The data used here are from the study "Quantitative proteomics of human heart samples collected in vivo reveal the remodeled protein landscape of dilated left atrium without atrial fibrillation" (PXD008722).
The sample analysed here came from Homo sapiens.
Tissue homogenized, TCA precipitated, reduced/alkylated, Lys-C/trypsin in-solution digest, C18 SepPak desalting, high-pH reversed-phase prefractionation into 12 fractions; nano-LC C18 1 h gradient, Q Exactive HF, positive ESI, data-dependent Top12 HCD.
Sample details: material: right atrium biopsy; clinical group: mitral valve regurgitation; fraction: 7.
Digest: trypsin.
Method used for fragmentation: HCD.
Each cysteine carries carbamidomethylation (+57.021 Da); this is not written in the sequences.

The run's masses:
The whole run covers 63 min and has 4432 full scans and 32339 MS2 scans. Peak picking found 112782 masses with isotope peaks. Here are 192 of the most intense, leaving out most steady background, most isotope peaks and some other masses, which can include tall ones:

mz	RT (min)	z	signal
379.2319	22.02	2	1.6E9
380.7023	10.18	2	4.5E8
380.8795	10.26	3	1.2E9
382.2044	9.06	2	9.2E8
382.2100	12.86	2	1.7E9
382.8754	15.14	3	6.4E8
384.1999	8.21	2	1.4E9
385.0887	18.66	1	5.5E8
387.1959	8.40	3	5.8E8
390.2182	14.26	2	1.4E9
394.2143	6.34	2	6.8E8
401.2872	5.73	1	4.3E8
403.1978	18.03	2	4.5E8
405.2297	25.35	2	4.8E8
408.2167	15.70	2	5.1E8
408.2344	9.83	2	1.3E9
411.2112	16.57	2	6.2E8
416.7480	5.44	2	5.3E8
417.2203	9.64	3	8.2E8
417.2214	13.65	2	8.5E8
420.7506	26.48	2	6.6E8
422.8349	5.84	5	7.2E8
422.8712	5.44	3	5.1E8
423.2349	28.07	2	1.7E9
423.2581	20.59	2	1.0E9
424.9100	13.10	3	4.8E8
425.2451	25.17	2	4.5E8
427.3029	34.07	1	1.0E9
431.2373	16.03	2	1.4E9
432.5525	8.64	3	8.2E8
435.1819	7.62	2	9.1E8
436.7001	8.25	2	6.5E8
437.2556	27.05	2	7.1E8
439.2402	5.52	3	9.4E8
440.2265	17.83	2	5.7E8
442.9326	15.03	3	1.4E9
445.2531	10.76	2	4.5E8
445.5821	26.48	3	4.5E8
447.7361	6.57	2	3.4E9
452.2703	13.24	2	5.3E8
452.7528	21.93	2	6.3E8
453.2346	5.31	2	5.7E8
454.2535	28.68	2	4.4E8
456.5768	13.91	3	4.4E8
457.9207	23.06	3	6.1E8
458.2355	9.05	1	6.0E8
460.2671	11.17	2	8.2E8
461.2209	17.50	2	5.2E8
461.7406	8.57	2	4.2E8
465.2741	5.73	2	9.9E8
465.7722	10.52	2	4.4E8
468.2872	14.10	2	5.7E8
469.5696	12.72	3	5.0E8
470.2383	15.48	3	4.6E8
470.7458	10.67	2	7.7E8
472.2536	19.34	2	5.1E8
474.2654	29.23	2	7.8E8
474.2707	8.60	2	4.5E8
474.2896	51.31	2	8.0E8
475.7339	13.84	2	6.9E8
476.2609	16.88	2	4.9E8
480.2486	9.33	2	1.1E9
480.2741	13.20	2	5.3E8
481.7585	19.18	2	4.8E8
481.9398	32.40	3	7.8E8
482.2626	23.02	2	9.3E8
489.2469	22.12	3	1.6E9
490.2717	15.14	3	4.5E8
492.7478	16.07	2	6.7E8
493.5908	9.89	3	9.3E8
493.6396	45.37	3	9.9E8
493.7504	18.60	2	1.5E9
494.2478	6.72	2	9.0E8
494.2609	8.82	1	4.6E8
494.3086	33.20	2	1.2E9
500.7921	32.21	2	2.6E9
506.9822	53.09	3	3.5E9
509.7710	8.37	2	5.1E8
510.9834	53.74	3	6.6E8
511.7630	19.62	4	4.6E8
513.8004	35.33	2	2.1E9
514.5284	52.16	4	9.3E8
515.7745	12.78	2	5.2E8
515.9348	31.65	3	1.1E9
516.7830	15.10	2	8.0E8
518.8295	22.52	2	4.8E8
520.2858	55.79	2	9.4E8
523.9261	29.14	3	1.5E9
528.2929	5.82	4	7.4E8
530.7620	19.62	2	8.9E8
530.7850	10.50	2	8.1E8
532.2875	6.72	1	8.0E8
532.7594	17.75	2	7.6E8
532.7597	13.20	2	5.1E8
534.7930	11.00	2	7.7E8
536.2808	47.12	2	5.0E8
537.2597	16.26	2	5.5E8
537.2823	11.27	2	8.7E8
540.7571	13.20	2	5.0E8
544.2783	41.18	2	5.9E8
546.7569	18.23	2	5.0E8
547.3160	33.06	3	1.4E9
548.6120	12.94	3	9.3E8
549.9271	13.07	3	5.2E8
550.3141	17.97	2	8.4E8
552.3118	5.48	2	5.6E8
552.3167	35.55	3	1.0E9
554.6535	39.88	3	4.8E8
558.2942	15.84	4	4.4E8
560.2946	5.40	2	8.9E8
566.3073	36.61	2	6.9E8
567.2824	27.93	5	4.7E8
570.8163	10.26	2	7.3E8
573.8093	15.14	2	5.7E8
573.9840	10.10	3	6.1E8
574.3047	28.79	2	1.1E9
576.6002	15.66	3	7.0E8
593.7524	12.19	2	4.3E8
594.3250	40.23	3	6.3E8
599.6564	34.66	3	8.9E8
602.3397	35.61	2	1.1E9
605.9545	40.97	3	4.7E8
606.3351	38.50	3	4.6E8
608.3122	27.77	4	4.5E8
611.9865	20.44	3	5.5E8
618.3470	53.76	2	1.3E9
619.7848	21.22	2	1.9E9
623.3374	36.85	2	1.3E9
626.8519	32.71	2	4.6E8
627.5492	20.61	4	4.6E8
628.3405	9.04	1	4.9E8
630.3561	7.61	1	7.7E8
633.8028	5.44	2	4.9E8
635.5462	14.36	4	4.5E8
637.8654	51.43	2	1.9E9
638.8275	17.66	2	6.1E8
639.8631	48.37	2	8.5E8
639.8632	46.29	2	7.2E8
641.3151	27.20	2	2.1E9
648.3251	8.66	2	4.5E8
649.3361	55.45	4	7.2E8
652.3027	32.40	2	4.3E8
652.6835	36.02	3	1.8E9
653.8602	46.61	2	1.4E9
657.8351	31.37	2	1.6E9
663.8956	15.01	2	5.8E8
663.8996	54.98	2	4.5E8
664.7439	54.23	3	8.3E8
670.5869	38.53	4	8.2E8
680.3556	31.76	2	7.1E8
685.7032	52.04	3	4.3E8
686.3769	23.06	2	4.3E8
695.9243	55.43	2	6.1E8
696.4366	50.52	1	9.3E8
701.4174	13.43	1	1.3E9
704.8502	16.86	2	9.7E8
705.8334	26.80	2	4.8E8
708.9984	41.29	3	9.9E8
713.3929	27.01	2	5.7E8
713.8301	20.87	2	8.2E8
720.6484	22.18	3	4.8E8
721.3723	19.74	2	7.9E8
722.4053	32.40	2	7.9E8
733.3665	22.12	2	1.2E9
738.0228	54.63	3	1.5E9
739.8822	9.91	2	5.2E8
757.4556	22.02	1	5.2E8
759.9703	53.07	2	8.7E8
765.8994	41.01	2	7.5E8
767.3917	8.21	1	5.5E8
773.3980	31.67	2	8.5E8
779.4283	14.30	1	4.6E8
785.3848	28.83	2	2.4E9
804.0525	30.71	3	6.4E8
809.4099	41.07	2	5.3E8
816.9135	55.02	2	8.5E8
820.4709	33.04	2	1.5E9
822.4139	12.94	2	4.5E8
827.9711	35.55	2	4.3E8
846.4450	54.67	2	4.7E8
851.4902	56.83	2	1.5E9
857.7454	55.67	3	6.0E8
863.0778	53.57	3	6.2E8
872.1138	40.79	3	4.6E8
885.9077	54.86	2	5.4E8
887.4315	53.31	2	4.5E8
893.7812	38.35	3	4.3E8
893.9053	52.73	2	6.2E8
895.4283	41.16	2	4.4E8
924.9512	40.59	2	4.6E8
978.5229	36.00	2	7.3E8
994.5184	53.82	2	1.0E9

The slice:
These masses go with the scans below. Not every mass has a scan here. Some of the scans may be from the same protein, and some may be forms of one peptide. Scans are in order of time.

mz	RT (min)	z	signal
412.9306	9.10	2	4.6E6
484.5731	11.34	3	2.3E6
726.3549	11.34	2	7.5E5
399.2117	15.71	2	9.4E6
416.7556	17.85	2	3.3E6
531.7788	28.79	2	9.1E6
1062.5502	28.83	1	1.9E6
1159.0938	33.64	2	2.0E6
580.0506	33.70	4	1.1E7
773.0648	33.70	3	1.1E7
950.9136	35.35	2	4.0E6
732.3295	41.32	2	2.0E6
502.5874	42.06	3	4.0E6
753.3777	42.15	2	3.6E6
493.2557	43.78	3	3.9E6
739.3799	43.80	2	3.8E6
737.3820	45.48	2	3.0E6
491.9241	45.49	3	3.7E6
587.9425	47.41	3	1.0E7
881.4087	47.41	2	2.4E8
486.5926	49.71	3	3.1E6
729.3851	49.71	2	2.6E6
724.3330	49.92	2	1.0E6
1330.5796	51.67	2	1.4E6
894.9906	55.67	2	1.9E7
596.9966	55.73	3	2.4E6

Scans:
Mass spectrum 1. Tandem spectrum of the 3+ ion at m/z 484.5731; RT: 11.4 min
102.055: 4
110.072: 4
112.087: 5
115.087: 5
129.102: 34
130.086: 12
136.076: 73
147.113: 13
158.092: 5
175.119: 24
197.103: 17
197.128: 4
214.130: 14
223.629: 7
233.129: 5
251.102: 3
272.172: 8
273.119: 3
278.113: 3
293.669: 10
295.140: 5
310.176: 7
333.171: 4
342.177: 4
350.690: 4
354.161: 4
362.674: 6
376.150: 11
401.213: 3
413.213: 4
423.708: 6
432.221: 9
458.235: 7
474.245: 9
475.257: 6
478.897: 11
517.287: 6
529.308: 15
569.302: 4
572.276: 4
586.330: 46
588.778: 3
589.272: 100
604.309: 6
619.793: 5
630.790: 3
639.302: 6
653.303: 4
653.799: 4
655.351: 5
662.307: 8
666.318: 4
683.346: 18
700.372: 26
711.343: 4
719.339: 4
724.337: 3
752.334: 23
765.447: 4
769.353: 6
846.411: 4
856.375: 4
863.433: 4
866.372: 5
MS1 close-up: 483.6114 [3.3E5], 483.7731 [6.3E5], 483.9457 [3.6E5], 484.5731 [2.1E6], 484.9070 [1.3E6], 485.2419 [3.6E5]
Peak annotations:
m/z 102.055: E immonium
m/z 112.087: R-NH3 immonium
m/z 129.102: y_1-H2O
m/z 130.086: y_1-NH3
m/z 136.076: Y immonium
m/z 147.113: y_1
m/z 197.103: b_2-NH3
m/z 214.130: b_2
m/z 278.113: YN internal
m/z 293.669: y_5 2+
m/z 295.140: b_5 2+
m/z 342.177: y_6-NH3 2+
m/z 350.690: y_6 2+
m/z 376.150: PYD internal
m/z 423.708: y_7-NH3 2+
m/z 432.221: y_7 2+
m/z 474.245: b_4
m/z 478.897: precursor-NH3 3+
m/z 529.308: y_4
m/z 569.302: y_5-NH3
m/z 586.330: y_5
m/z 588.778: b_10 2+
m/z 589.272: b_5
m/z 619.793: y_10 2+
m/z 653.303: b_11 2+
m/z 653.799: b_11 2+ 13C
m/z 683.346: y_6-NH3
m/z 700.372: y_6
m/z 724.337: a_6
m/z 752.334: b_6
m/z 846.411: y_7-NH3
m/z 863.433: y_7
m/z 866.372: b_7
Suggested sequence: GRPYDYNGPREK (0.99)

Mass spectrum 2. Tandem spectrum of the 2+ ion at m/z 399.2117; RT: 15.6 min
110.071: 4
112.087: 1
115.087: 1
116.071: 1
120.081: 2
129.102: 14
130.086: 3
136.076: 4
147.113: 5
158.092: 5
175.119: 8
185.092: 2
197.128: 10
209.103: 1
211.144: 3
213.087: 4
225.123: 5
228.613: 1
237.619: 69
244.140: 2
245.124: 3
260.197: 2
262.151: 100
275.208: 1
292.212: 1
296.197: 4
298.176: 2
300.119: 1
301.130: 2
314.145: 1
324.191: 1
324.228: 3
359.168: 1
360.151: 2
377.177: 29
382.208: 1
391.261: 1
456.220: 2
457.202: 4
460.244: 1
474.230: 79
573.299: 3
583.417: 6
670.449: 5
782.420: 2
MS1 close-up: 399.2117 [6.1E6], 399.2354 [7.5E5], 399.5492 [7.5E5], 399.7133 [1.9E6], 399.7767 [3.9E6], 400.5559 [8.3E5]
Peak annotations:
m/z 112.087: R-NH3 immonium
m/z 158.092: y_1-NH3
m/z 175.119: y_1
m/z 185.092: SP internal
m/z 197.128: a_2
m/z 225.123: b_2
m/z 228.613: y_4-H2O 2+
m/z 237.619: y_4 2+
m/z 296.197: a_3
m/z 300.119: DSP internal
m/z 324.191: b_3
m/z 456.220: y_4-H2O
m/z 457.202: y_4-NH3
m/z 474.230: y_4
m/z 573.299: y_5
Suggested sequence: [Gln->pyro-Glu]-QIVDSPR (0.55) / something else (0.45)

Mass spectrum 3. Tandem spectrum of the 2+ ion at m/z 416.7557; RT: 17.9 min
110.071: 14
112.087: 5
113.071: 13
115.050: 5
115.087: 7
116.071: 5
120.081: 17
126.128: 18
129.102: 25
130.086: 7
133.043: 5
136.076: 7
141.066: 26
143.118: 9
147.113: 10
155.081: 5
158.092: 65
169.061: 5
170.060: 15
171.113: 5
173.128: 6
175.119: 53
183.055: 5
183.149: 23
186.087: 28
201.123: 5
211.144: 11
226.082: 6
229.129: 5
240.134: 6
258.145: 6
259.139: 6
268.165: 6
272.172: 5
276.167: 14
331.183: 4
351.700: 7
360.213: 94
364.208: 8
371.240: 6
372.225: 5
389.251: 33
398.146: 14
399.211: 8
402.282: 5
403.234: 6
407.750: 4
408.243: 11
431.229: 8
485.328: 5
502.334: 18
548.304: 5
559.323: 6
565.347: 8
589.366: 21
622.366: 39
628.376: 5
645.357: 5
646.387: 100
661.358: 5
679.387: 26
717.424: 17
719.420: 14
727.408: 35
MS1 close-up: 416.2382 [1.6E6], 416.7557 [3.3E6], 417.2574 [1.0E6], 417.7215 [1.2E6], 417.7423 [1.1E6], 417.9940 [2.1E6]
Peak annotations:
m/z 112.087: R-NH3 immonium
m/z 136.076: Y immonium
m/z 158.092: y_1-NH3
m/z 175.119: y_1
m/z 183.149: a_2
m/z 211.144: b_2
m/z 268.165: b_3
m/z 351.700: y_6-NH3 2+
m/z 360.213: y_6 2+
m/z 402.282: y_3
m/z 403.234: a_4
m/z 407.750: precursor-H2O 2+
m/z 408.243: precursor-NH3 2+
m/z 431.229: b_4
m/z 559.323: b_5
m/z 565.347: y_4
m/z 622.366: y_5
m/z 719.420: y_6
Suggested sequence: LPGYKVR (0.99)

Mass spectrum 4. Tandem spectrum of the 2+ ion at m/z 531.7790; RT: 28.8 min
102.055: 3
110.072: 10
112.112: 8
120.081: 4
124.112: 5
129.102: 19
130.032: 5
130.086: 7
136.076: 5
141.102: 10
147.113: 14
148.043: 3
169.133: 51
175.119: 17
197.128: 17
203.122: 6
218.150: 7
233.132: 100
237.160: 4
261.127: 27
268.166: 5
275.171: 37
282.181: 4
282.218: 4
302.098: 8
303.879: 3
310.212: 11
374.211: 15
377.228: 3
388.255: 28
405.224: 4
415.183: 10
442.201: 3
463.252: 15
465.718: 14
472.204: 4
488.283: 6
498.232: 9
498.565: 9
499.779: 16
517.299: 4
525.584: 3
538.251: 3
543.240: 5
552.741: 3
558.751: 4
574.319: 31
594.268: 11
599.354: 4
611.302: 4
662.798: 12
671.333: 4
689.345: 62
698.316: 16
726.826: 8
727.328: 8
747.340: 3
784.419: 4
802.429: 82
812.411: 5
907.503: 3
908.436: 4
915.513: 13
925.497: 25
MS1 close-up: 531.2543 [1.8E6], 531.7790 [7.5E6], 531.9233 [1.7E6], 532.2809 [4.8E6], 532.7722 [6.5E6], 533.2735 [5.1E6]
Peak annotations:
m/z 102.055: E immonium
m/z 129.102: y_1-H2O
m/z 130.086: y_1-NH3
m/z 147.113: y_1
m/z 197.128: b_2-CH4SO
m/z 218.150: y_2
m/z 233.132: a_2
m/z 261.127: b_2
m/z 275.171: y_3
m/z 302.098: DGE internal
m/z 310.212: b_3-CH4SO
m/z 374.211: b_3
m/z 388.255: y_4
m/z 415.183: LDGE internal
m/z 499.779: precursor-CH4SO 2+
m/z 517.299: y_5
m/z 574.319: y_6
m/z 611.302: b_6-CH4SO
m/z 671.333: y_7-H2O
m/z 689.345: y_7
m/z 784.419: y_8-H2O
m/z 802.429: y_8
m/z 915.513: y_9
Suggested sequence: M[Oxidation]LLDGEIGAK (0.99)

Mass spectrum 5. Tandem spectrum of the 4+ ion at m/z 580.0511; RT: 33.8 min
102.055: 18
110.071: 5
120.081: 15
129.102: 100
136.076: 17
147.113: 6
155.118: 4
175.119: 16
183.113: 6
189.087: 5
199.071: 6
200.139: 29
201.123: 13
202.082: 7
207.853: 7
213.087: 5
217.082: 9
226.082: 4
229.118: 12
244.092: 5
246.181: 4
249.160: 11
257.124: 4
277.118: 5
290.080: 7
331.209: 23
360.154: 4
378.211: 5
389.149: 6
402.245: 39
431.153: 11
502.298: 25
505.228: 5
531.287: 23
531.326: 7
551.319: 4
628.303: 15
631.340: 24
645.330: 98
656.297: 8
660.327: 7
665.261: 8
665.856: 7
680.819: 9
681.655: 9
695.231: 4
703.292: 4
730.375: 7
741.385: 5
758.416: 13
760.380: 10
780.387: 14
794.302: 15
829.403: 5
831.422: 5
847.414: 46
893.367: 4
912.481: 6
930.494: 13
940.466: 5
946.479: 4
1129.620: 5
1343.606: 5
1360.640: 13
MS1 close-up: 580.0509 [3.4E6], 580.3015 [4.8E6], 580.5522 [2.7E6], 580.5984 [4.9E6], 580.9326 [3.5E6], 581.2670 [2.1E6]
Peak annotations:
m/z 102.055: E immonium
m/z 120.081: F immonium
m/z 175.119: y_1
m/z 183.113: b_2-NH3
m/z 200.139: b_2
m/z 331.209: y_3
m/z 360.154: PDF internal
m/z 402.245: y_4
m/z 431.153: SNND internal
m/z 531.287: y_5
m/z 628.303: y_6-NH3
m/z 645.330: y_6
m/z 665.856: b_12 2+
m/z 730.375: PDFKEL internal
m/z 741.385: y_7-NH3
m/z 758.416: y_7
m/z 780.387: b_14 2+
m/z 912.481: b_8-NH3
m/z 1129.620: b_10
Suggested sequence: AKPDFKELTVSNNDINEAGVR (0.90)
Probable co-eluting peptide: VEFECEVSEEGAQVK, 3+, precursor 580.60. Ions: y_1 147.113, b_2 229.118, y_2 246.181, y_5 502.298, b_4 505.228, y_6 631.340, b_5 665.261, y_7 760.380, b_6 794.302, y_8 847.414, b_7 893.367, y_9 946.479

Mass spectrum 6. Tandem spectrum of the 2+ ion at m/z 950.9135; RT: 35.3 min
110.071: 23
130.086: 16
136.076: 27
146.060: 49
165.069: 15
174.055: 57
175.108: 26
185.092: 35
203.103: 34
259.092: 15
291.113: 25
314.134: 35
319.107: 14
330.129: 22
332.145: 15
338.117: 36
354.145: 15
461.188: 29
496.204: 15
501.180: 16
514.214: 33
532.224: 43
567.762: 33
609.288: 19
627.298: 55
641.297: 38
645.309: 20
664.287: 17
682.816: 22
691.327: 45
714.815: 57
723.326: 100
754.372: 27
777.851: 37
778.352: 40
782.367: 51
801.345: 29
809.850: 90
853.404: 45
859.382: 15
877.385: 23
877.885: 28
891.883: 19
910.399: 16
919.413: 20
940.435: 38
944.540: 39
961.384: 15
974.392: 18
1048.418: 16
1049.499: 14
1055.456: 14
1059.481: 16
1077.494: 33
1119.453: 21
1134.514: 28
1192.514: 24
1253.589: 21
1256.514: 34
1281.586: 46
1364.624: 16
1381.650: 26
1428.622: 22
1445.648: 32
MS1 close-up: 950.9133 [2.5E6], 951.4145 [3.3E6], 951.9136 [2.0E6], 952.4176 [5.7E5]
Peak annotations: no ion series assigned
Suggested sequence: unidentified

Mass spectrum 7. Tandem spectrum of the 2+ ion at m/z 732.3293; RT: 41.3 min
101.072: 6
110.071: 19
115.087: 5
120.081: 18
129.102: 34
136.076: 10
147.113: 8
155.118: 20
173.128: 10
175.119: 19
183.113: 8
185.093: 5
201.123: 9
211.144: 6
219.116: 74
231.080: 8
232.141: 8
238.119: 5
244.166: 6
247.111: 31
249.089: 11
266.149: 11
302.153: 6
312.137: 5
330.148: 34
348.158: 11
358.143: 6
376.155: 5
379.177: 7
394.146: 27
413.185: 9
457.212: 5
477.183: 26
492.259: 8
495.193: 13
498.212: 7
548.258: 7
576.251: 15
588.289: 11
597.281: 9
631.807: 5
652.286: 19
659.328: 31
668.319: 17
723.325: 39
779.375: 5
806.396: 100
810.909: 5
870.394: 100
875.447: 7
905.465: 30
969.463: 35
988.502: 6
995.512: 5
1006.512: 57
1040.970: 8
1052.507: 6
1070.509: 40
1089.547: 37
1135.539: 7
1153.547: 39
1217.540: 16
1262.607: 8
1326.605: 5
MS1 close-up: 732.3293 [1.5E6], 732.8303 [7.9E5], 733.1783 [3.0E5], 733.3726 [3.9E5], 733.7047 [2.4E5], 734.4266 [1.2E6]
Peak annotations:
m/z 120.081: F immonium
m/z 175.119: y_1
m/z 232.141: y_2
m/z 379.177: y_3
m/z 394.146: b_3
m/z 477.183: b_4-H2O
m/z 492.259: y_4
m/z 495.193: b_4
m/z 576.251: b_5-H2O
m/z 588.289: y_5-CH4SO
m/z 652.286: y_5
m/z 659.328: y_6-CH4SO
m/z 723.325: y_6
m/z 806.396: y_7-CH4SO
m/z 870.394: y_7
m/z 905.465: y_8-CH4SO
m/z 969.463: y_8
m/z 1006.512: y_9-CH4SO
m/z 1052.507: y_9-H2O
m/z 1070.509: y_9
Suggested sequence: MVM[Dioxidation]TVFACLM[Oxidation]GR (0.85) / M[Dioxidation]VMTVFACLM[Oxidation]GR (0.05)

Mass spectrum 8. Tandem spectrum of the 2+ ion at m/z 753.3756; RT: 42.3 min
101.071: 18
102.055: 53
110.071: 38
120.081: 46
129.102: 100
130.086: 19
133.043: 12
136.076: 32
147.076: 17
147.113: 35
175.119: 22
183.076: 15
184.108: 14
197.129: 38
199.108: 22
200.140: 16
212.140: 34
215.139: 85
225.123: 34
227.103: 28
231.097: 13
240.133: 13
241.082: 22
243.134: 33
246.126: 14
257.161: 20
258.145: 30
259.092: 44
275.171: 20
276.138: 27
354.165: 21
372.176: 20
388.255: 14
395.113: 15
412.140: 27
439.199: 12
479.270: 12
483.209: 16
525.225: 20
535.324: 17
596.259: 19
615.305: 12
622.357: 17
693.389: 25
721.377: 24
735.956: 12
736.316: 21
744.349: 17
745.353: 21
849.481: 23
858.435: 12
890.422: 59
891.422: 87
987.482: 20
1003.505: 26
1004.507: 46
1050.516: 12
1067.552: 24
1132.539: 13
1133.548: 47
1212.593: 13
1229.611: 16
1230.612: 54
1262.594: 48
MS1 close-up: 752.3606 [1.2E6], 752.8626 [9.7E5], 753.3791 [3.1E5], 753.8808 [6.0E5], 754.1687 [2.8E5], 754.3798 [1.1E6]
Peak annotations:
m/z 101.071: Q immonium
m/z 120.081: F immonium
m/z 129.102: y_1-H2O
m/z 130.086: y_1-NH3
m/z 136.076: Y immonium
m/z 147.113: y_1
m/z 212.140: b_2-CH4SO
m/z 257.161: y_2-H2O
m/z 258.145: y_2-NH3
m/z 275.171: y_2
m/z 276.138: b_2
m/z 388.255: y_3
m/z 439.199: b_3
m/z 535.324: y_4
m/z 622.357: y_5
m/z 693.389: y_6
m/z 721.377: precursor-CH4SO 2+
m/z 849.481: y_8
m/z 1050.516: y_9-NH3
m/z 1067.552: y_9
m/z 1212.593: y_10-H2O
m/z 1230.612: y_10
Suggested sequence: M[Oxidation]KYW[Dioxidation]GVASFLQK (0.90)

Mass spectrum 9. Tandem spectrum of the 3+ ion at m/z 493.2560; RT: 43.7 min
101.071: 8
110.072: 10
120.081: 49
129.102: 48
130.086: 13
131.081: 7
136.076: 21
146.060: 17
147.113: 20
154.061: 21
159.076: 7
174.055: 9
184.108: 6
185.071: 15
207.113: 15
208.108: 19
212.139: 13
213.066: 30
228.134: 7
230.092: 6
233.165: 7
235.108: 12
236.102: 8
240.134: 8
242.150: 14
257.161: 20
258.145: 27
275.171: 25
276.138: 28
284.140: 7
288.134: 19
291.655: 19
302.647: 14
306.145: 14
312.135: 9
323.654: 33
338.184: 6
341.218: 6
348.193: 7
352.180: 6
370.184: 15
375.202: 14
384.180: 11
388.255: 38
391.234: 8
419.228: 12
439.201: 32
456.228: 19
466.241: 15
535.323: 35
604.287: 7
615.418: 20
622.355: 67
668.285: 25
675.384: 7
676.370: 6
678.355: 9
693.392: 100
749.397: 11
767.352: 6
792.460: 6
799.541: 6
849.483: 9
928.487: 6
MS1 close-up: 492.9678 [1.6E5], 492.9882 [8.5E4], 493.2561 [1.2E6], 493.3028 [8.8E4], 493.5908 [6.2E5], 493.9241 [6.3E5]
Against scan 8, the neutral mass is about 27.99 Da lighter. Shared peaks include scan 8's b_3, y_1, y_2, y_3, y_4, y_5, y_6 and y_8.
Peak annotations:
m/z 101.071: Q immonium
m/z 120.081: F immonium
m/z 129.102: y_1-H2O
m/z 130.086: y_1-NH3
m/z 131.081: AS-CO internal
m/z 136.076: Y immonium
m/z 147.113: y_1
m/z 159.076: AS internal
m/z 207.113: SF-CO internal
m/z 212.139: b_2-CH4SO
m/z 228.134: GVA internal
m/z 235.108: SF internal
m/z 242.150: LQ internal
m/z 257.161: y_2-H2O
m/z 258.145: y_2-NH3
m/z 275.171: y_2
m/z 276.138: b_2
m/z 288.134: ASF-H2O internal
m/z 306.145: ASF internal
m/z 348.193: SFL internal
m/z 375.202: b_3-CH4SO
m/z 384.180: b_6-H2O 2+
m/z 388.255: y_3
m/z 419.228: ASFL internal
m/z 439.201: b_3
m/z 535.323: y_4
m/z 622.355: y_5
m/z 668.285: b_5-H2O
m/z 675.384: y_6-H2O
m/z 676.370: y_6-NH3
m/z 693.392: y_6
m/z 767.352: b_6-H2O
m/z 792.460: y_7
m/z 849.483: y_8
Suggested sequence: M[Oxidation]KYW[Trp->Kynurenin]GVASFLQK (0.90)

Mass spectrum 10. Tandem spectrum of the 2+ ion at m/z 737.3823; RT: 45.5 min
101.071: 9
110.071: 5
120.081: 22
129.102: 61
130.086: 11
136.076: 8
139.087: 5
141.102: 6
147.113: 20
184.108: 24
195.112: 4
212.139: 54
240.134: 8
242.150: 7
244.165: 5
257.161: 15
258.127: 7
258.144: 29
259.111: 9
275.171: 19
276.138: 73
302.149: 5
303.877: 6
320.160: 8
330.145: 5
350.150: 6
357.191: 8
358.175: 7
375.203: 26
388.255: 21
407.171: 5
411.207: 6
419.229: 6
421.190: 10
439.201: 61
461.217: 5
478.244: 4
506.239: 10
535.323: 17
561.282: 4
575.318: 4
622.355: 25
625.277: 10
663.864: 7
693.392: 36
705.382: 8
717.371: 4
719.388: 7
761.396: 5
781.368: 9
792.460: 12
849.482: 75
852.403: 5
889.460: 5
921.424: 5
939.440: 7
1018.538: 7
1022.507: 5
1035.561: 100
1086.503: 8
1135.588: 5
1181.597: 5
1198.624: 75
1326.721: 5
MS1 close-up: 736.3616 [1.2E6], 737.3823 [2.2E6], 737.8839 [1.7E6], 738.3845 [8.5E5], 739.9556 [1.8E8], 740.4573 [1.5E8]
Relative to scan 9, the neutral mass is about 4.00 Da lighter. Shared peaks include that scan's y_1, y_2, y_3, y_4, y_5, y_6, y_7 and y_8.
Peak annotations:
m/z 101.071: Q immonium
m/z 120.081: F immonium
m/z 129.102: y_1-H2O
m/z 130.086: y_1-NH3
m/z 136.076: Y immonium
m/z 147.113: y_1
m/z 212.139: b_2-CH4SO
m/z 242.150: LQ internal
m/z 257.161: y_2-H2O
m/z 258.127: b_2-H2O
m/z 258.144: y_2-NH3
m/z 259.111: b_2-NH3
m/z 275.171: y_2
m/z 276.138: b_2
m/z 350.150: YW internal
m/z 375.203: b_3-CH4SO
m/z 388.255: y_3
m/z 407.171: YWG internal
m/z 411.207: a_3
m/z 419.229: ASFL internal
m/z 421.190: b_3-H2O
m/z 439.201: b_3
m/z 461.217: b_8-H2O 2+
m/z 478.244: KYW internal
m/z 506.239: YWGV internal
m/z 535.323: y_4
m/z 561.282: b_4-CH4SO
m/z 622.355: y_5
m/z 625.277: b_4
m/z 663.864: y_11 2+
m/z 693.392: y_6
m/z 705.382: precursor-CH4SO 2+
m/z 717.371: b_6-CH4SO
m/z 781.368: b_6
m/z 792.460: y_7
m/z 849.482: y_8
m/z 852.403: b_7
m/z 921.424: b_8-H2O
m/z 939.440: b_8
m/z 1018.538: y_9-NH3
m/z 1022.507: b_9-CH4SO
m/z 1035.561: y_9
m/z 1086.503: b_9
m/z 1135.588: b_10-CH4SO
m/z 1198.624: y_10
m/z 1326.721: y_11
Suggested sequence: M[Oxidation]KYWGVASFLQK (0.99)

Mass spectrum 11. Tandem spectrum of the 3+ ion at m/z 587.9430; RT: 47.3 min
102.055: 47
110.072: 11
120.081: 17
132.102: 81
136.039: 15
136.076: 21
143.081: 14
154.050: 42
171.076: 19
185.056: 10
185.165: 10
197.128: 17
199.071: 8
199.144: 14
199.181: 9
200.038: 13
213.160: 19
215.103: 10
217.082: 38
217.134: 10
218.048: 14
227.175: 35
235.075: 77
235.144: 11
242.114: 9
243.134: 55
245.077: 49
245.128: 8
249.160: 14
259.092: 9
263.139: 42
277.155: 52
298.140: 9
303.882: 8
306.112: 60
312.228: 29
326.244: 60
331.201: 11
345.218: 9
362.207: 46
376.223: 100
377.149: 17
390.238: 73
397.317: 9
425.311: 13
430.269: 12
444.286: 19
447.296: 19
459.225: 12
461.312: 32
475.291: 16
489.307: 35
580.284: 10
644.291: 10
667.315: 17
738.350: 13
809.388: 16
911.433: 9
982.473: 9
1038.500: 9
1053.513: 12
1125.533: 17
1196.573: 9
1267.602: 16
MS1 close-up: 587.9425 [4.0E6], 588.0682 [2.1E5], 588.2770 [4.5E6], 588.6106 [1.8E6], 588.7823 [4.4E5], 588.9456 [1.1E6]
Peak annotations:
m/z 102.055: E immonium
m/z 110.072: H immonium
m/z 120.081: F immonium
m/z 132.102: y_1
m/z 171.076: b_2-CH4SO
m/z 235.075: b_2
m/z 242.114: b_3-CH4SO
m/z 243.134: y_2-H2O
m/z 306.112: b_3
m/z 377.149: b_4
m/z 459.225: PFVD internal
m/z 644.291: b_13 2+
Suggested sequence: SM[Oxidation]AASGNLGHTPFVDEL (0.90)

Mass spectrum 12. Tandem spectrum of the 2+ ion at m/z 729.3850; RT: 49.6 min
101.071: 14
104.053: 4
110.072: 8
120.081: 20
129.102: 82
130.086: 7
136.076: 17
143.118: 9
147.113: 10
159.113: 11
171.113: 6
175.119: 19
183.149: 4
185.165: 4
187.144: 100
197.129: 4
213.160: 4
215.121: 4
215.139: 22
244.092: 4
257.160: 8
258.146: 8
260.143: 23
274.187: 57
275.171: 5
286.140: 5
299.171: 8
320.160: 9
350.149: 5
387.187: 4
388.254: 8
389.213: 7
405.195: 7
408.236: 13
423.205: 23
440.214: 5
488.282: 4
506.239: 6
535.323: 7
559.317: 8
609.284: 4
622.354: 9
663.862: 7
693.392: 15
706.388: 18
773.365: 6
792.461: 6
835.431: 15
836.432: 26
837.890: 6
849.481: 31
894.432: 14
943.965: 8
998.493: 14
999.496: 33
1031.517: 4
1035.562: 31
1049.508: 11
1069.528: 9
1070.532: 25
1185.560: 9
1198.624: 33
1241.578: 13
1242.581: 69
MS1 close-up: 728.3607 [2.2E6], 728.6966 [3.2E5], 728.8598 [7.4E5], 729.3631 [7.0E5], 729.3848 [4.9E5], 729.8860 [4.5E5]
Compared with scan 10, the neutral mass is about 15.99 Da lighter. The peaks in common include scan 10's y_4, y_5, y_6, y_7, y_8, y_9, y_10 and y_11 2+. Shifted by that mass: scan 10's b_2 to 260.143, b_3 to 423.205, b_4 to 609.284.
Peak annotations:
m/z 101.071: Q immonium
m/z 104.053: M immonium
m/z 120.081: F immonium
m/z 129.102: y_1-H2O
m/z 130.086: y_1-NH3
m/z 136.076: Y immonium
m/z 147.113: y_1
m/z 257.160: y_2-H2O
m/z 258.146: y_2-NH3
m/z 260.143: b_2
m/z 275.171: y_2
m/z 388.254: y_3
m/z 405.195: b_3-H2O
m/z 423.205: b_3
m/z 506.239: YWGV internal
m/z 535.323: y_4
m/z 609.284: b_4
m/z 622.354: y_5
m/z 663.862: y_11 2+
m/z 693.392: y_6
m/z 792.461: y_7
m/z 849.481: y_8
m/z 1035.562: y_9
m/z 1198.624: y_10
Suggested sequence: MKYWGVASFLQK (0.99)
Probable co-eluting peptide: TLGDAYEFAVDVR, 2+, precursor 728.36. Ions: y_1 175.119, b_2 215.139, y_2 274.187, b_4 387.187, y_3 389.213, y_4 488.282, y_5 559.317, y_6 706.388, y_7 835.431, y_8 998.493, y_9 1069.528, y_11 1241.578

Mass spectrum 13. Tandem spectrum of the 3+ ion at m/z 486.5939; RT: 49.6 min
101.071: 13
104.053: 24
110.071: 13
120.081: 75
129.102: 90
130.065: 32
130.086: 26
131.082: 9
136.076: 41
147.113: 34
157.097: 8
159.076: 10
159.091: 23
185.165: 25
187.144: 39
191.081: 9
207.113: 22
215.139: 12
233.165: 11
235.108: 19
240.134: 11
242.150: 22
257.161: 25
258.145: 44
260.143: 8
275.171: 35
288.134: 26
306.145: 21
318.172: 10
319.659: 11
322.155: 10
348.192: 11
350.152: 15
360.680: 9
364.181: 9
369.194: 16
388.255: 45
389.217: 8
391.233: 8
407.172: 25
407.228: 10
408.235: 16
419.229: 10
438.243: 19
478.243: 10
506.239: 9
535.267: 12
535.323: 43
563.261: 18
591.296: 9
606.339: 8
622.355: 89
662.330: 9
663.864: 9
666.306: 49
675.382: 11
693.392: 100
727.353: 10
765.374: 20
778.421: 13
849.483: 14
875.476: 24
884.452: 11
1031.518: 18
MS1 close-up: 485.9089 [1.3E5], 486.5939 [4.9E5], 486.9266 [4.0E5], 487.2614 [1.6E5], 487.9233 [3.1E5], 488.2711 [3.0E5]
Same neutral mass as scan 12, in a different charge state and at about the same time. Recurring here: scan 12's y_1, y_2, y_3, y_4, y_5, y_6, y_8 and y_11 2+.
Peak annotations:
m/z 101.071: Q immonium
m/z 104.053: M immonium
m/z 120.081: F immonium
m/z 129.102: y_1-H2O
m/z 130.086: y_1-NH3
m/z 131.082: AS-CO internal
m/z 136.076: Y immonium
m/z 147.113: y_1
m/z 157.097: GV internal
m/z 159.076: AS internal
m/z 159.091: W immonium
m/z 207.113: SF-CO internal
m/z 235.108: SF internal
m/z 242.150: LQ internal
m/z 257.161: y_2-H2O
m/z 258.145: y_2-NH3
m/z 260.143: b_2
m/z 275.171: y_2
m/z 288.134: ASF-H2O internal
m/z 306.145: ASF internal
m/z 322.155: YW-CO internal
m/z 348.192: SFL internal
m/z 350.152: YW internal
m/z 388.255: y_3
m/z 389.217: FLQ internal
m/z 407.172: YWG internal
m/z 419.229: ASFL internal
m/z 478.243: KYW internal
m/z 506.239: YWGV internal
m/z 535.267: KYWG internal
m/z 535.323: y_4
m/z 591.296: y_10-NH3 2+
m/z 622.355: y_5
m/z 663.864: y_11 2+
m/z 666.306: b_5
m/z 675.382: y_6-H2O
m/z 693.392: y_6
m/z 765.374: b_6
m/z 849.483: y_8
Suggested sequence: MKYWGVASFLQK (0.99)

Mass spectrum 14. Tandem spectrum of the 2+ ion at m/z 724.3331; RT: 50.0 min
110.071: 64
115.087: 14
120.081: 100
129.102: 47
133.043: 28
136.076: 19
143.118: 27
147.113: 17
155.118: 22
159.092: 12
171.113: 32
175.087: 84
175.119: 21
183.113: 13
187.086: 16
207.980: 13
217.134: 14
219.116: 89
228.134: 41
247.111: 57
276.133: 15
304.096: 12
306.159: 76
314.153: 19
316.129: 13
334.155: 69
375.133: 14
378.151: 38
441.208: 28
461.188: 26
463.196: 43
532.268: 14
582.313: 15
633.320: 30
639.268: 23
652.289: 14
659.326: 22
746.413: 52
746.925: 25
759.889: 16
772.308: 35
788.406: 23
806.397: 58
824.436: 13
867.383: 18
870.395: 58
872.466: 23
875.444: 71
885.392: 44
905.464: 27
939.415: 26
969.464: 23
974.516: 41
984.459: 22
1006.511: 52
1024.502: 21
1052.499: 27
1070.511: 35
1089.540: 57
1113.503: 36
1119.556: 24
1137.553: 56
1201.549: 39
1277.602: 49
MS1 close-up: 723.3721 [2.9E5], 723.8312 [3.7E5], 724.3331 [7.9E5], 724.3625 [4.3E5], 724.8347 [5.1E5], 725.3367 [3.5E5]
Against scan 7, this peptide measures about 15.99 Da lighter. Recurring here: that scan's y_1, y_5, y_7, y_8 and y_9. Moved by the same mass: that scan's b_3 to 378.151.
Peak annotations:
m/z 120.081: F immonium
m/z 133.043: C(cam) immonium
m/z 175.119: y_1
m/z 183.113: b_2-CH4SO
m/z 219.116: a_2
m/z 247.111: b_2
m/z 314.153: b_3-CH4SO
m/z 378.151: b_3
m/z 461.188: b_4-H2O
m/z 652.289: y_5
m/z 659.326: y_6-CH4SO
m/z 806.397: y_7-CH4SO
m/z 870.395: y_7
m/z 905.464: y_8-CH4SO
m/z 969.464: y_8
m/z 1006.511: y_9-CH4SO
m/z 1052.499: y_9-H2O
m/z 1070.511: y_9
m/z 1137.553: y_10-CH4SO
m/z 1201.549: y_10
Suggested sequence: M[Oxidation]VMTVFACLM[Oxidation]GR (0.99)

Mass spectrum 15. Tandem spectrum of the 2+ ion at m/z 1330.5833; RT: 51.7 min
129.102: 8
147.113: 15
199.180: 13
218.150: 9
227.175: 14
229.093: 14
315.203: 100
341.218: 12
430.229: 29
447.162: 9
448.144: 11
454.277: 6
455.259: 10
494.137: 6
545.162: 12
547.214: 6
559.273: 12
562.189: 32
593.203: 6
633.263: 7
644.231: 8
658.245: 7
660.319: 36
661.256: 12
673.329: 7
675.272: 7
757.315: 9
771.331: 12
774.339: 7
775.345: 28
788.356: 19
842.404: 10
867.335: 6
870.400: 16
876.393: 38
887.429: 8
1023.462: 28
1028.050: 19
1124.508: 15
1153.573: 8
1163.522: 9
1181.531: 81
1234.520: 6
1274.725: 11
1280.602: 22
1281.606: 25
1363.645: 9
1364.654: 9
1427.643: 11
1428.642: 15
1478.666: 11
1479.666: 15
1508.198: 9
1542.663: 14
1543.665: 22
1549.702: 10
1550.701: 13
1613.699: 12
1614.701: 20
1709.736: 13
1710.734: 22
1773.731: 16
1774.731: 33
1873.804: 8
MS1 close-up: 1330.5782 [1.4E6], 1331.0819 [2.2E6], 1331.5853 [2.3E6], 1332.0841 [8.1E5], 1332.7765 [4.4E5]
Peak annotations:
m/z 129.102: y_1-H2O
m/z 147.113: y_1
m/z 199.180: a_2
m/z 218.150: y_2
m/z 227.175: b_2
m/z 229.093: NN internal
m/z 315.203: y_3
m/z 341.218: b_3
m/z 430.229: y_4
m/z 447.162: NNW[Dioxidation] internal
m/z 448.144: NW[Dioxidation]D internal
m/z 455.259: b_4
m/z 494.137: CADM[Oxidation] internal
m/z 547.214: NW[Dioxidation]DV internal
m/z 559.273: y_5
m/z 562.189: NNW[Dioxidation]D internal
m/z 593.203: W[Dioxidation]DVC internal
m/z 660.319: y_6
m/z 673.329: b_5
m/z 771.331: b_6-NH3
m/z 775.345: y_7
m/z 788.356: b_6
m/z 870.400: b_7-NH3
m/z 876.393: y_8
m/z 887.429: b_7
m/z 1023.462: y_9
m/z 1124.508: y_10
m/z 1163.522: y_11-H2O
m/z 1181.531: y_11
m/z 1280.602: y_12
m/z 1281.606: y_12 13C
m/z 1363.645: y_13-CH4SO
m/z 1364.654: y_13-CH4SO 13C
m/z 1427.643: y_13
m/z 1428.642: y_13 13C
m/z 1478.666: y_14-CH4SO
m/z 1479.666: y_14-CH4SO 13C
m/z 1542.663: y_14
m/z 1543.665: y_14 13C
m/z 1549.702: y_15-CH4SO
m/z 1550.701: y_15-CH4SO 13C
m/z 1613.699: y_15
m/z 1614.701: y_15 13C
m/z 1709.736: y_16-CH4SO
m/z 1710.734: y_16-CH4SO 13C
m/z 1773.731: y_16
m/z 1774.731: y_16 13C
Suggested sequence: LLNNW[Dioxidation]DVCADM[Oxidation]VGTFTDTEDPAK (0.90)

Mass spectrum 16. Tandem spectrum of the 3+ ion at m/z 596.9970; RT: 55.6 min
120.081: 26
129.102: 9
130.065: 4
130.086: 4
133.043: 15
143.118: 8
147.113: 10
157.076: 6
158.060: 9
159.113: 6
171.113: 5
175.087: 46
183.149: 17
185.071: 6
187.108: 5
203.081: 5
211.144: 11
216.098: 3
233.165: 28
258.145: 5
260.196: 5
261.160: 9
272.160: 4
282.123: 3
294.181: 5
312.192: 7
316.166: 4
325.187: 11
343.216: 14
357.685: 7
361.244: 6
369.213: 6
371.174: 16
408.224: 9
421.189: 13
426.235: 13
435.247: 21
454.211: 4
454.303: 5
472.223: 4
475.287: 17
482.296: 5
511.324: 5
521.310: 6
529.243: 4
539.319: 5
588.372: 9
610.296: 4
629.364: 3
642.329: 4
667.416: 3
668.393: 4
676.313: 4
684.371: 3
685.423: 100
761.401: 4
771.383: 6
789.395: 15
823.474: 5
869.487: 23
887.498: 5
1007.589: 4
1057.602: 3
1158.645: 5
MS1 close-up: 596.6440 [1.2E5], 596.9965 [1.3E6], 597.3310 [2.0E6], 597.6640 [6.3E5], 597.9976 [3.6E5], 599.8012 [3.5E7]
Peak annotations:
m/z 120.081: F immonium
m/z 129.102: y_1-H2O
m/z 130.086: y_1-NH3
m/z 133.043: C(cam) immonium
m/z 143.118: GL-CO internal
m/z 147.113: y_1
m/z 171.113: GL internal
m/z 183.149: PL-CO internal
m/z 211.144: PL internal
m/z 216.098: NT internal
m/z 233.165: a_2
m/z 260.196: y_2
m/z 261.160: b_2
m/z 272.160: LTG internal
m/z 294.181: PLT-H2O internal
m/z 312.192: PLT internal
m/z 316.166: LW[Oxidation] internal
m/z 325.187: PIN internal
m/z 343.216: y_6 2+
m/z 361.244: y_3
m/z 369.213: PLTG internal
m/z 371.174: ICP internal
m/z 421.189: b_3
m/z 426.235: PINT internal
m/z 435.247: y_7-H2O 2+
m/z 472.223: CPLT internal
m/z 475.287: y_4
m/z 482.296: PLTGL internal
m/z 539.319: PINTL internal
m/z 588.372: y_5
m/z 667.416: y_6-H2O
m/z 668.393: y_6-NH3
m/z 684.371: PLTGLW[Oxidation] internal
m/z 685.423: y_6
m/z 761.401: a_7
m/z 771.383: b_7-H2O
m/z 789.395: b_7
m/z 869.487: y_7-H2O
m/z 887.498: y_7
m/z 1057.602: y_9
m/z 1158.645: y_10
Suggested sequence: FICPLTGLW[Oxidation]PINTLK (0.90)

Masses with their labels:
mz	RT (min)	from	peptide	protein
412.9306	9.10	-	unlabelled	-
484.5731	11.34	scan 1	GRPYDYNGPREK	PDIA4
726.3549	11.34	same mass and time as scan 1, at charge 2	GRPYDYNGPREK	PDIA4
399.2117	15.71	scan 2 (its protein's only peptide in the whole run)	[Gln->pyro-Glu]-QIVDSPR (uncertain)	MAGI1, if the peptide is right (rests on one peptide)
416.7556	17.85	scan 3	LPGYKVR	PLS3 (or a close relative)
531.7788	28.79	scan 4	M[Oxidation]LLDGEIGAK	AASS
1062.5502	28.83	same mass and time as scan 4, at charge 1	M[Oxidation]LLDGEIGAK	AASS
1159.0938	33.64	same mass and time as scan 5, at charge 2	AKPDFKELTVSNNDINEAGVR	RNH1
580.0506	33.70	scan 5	AKPDFKELTVSNNDINEAGVR	RNH1
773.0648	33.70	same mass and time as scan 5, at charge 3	AKPDFKELTVSNNDINEAGVR	RNH1
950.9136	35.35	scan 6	unlabelled	-
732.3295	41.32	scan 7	MVM[Dioxidation]TVFACLM[Oxidation]GR (site uncertain)	PLS3
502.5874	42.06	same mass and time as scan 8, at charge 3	M[Oxidation]KYW[Dioxidation]GVASFLQK	RBP4
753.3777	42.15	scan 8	M[Oxidation]KYW[Dioxidation]GVASFLQK	RBP4
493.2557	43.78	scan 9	M[Oxidation]KYW[Trp->Kynurenin]GVASFLQK	RBP4
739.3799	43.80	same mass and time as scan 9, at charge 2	M[Oxidation]KYW[Trp->Kynurenin]GVASFLQK	RBP4
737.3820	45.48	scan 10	M[Oxidation]KYWGVASFLQK	RBP4
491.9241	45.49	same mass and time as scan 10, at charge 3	M[Oxidation]KYWGVASFLQK	RBP4
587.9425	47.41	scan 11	SM[Oxidation]AASGNLGHTPFVDEL	UQCRC2
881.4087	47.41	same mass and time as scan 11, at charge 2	SM[Oxidation]AASGNLGHTPFVDEL	UQCRC2
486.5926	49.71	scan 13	MKYWGVASFLQK	RBP4
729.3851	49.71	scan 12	MKYWGVASFLQK	RBP4
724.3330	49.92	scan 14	M[Oxidation]VMTVFACLM[Oxidation]GR	PLS3
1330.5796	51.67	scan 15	LLNNW[Dioxidation]DVCADM[Oxidation]VGTFTDTEDPAK	RBP4
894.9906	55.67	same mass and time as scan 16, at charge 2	FICPLTGLW[Oxidation]PINTLK	APOH
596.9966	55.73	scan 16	FICPLTGLW[Oxidation]PINTLK	APOH

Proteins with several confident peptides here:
- Scans 3, 7 and 14: 2 peptides of Plastin-3 (PLS3, P13797). These scans cover residues 48-54 and 614-625 of its 630 residues. 1 of the peptides could also come from a close relative.
- Scans 8, 9, 10, 12, 13 and 15: 2 peptides of Retinol-binding protein 4 (RBP4, P02753). These scans cover residues 81-103 and 106-117 of its 201 residues.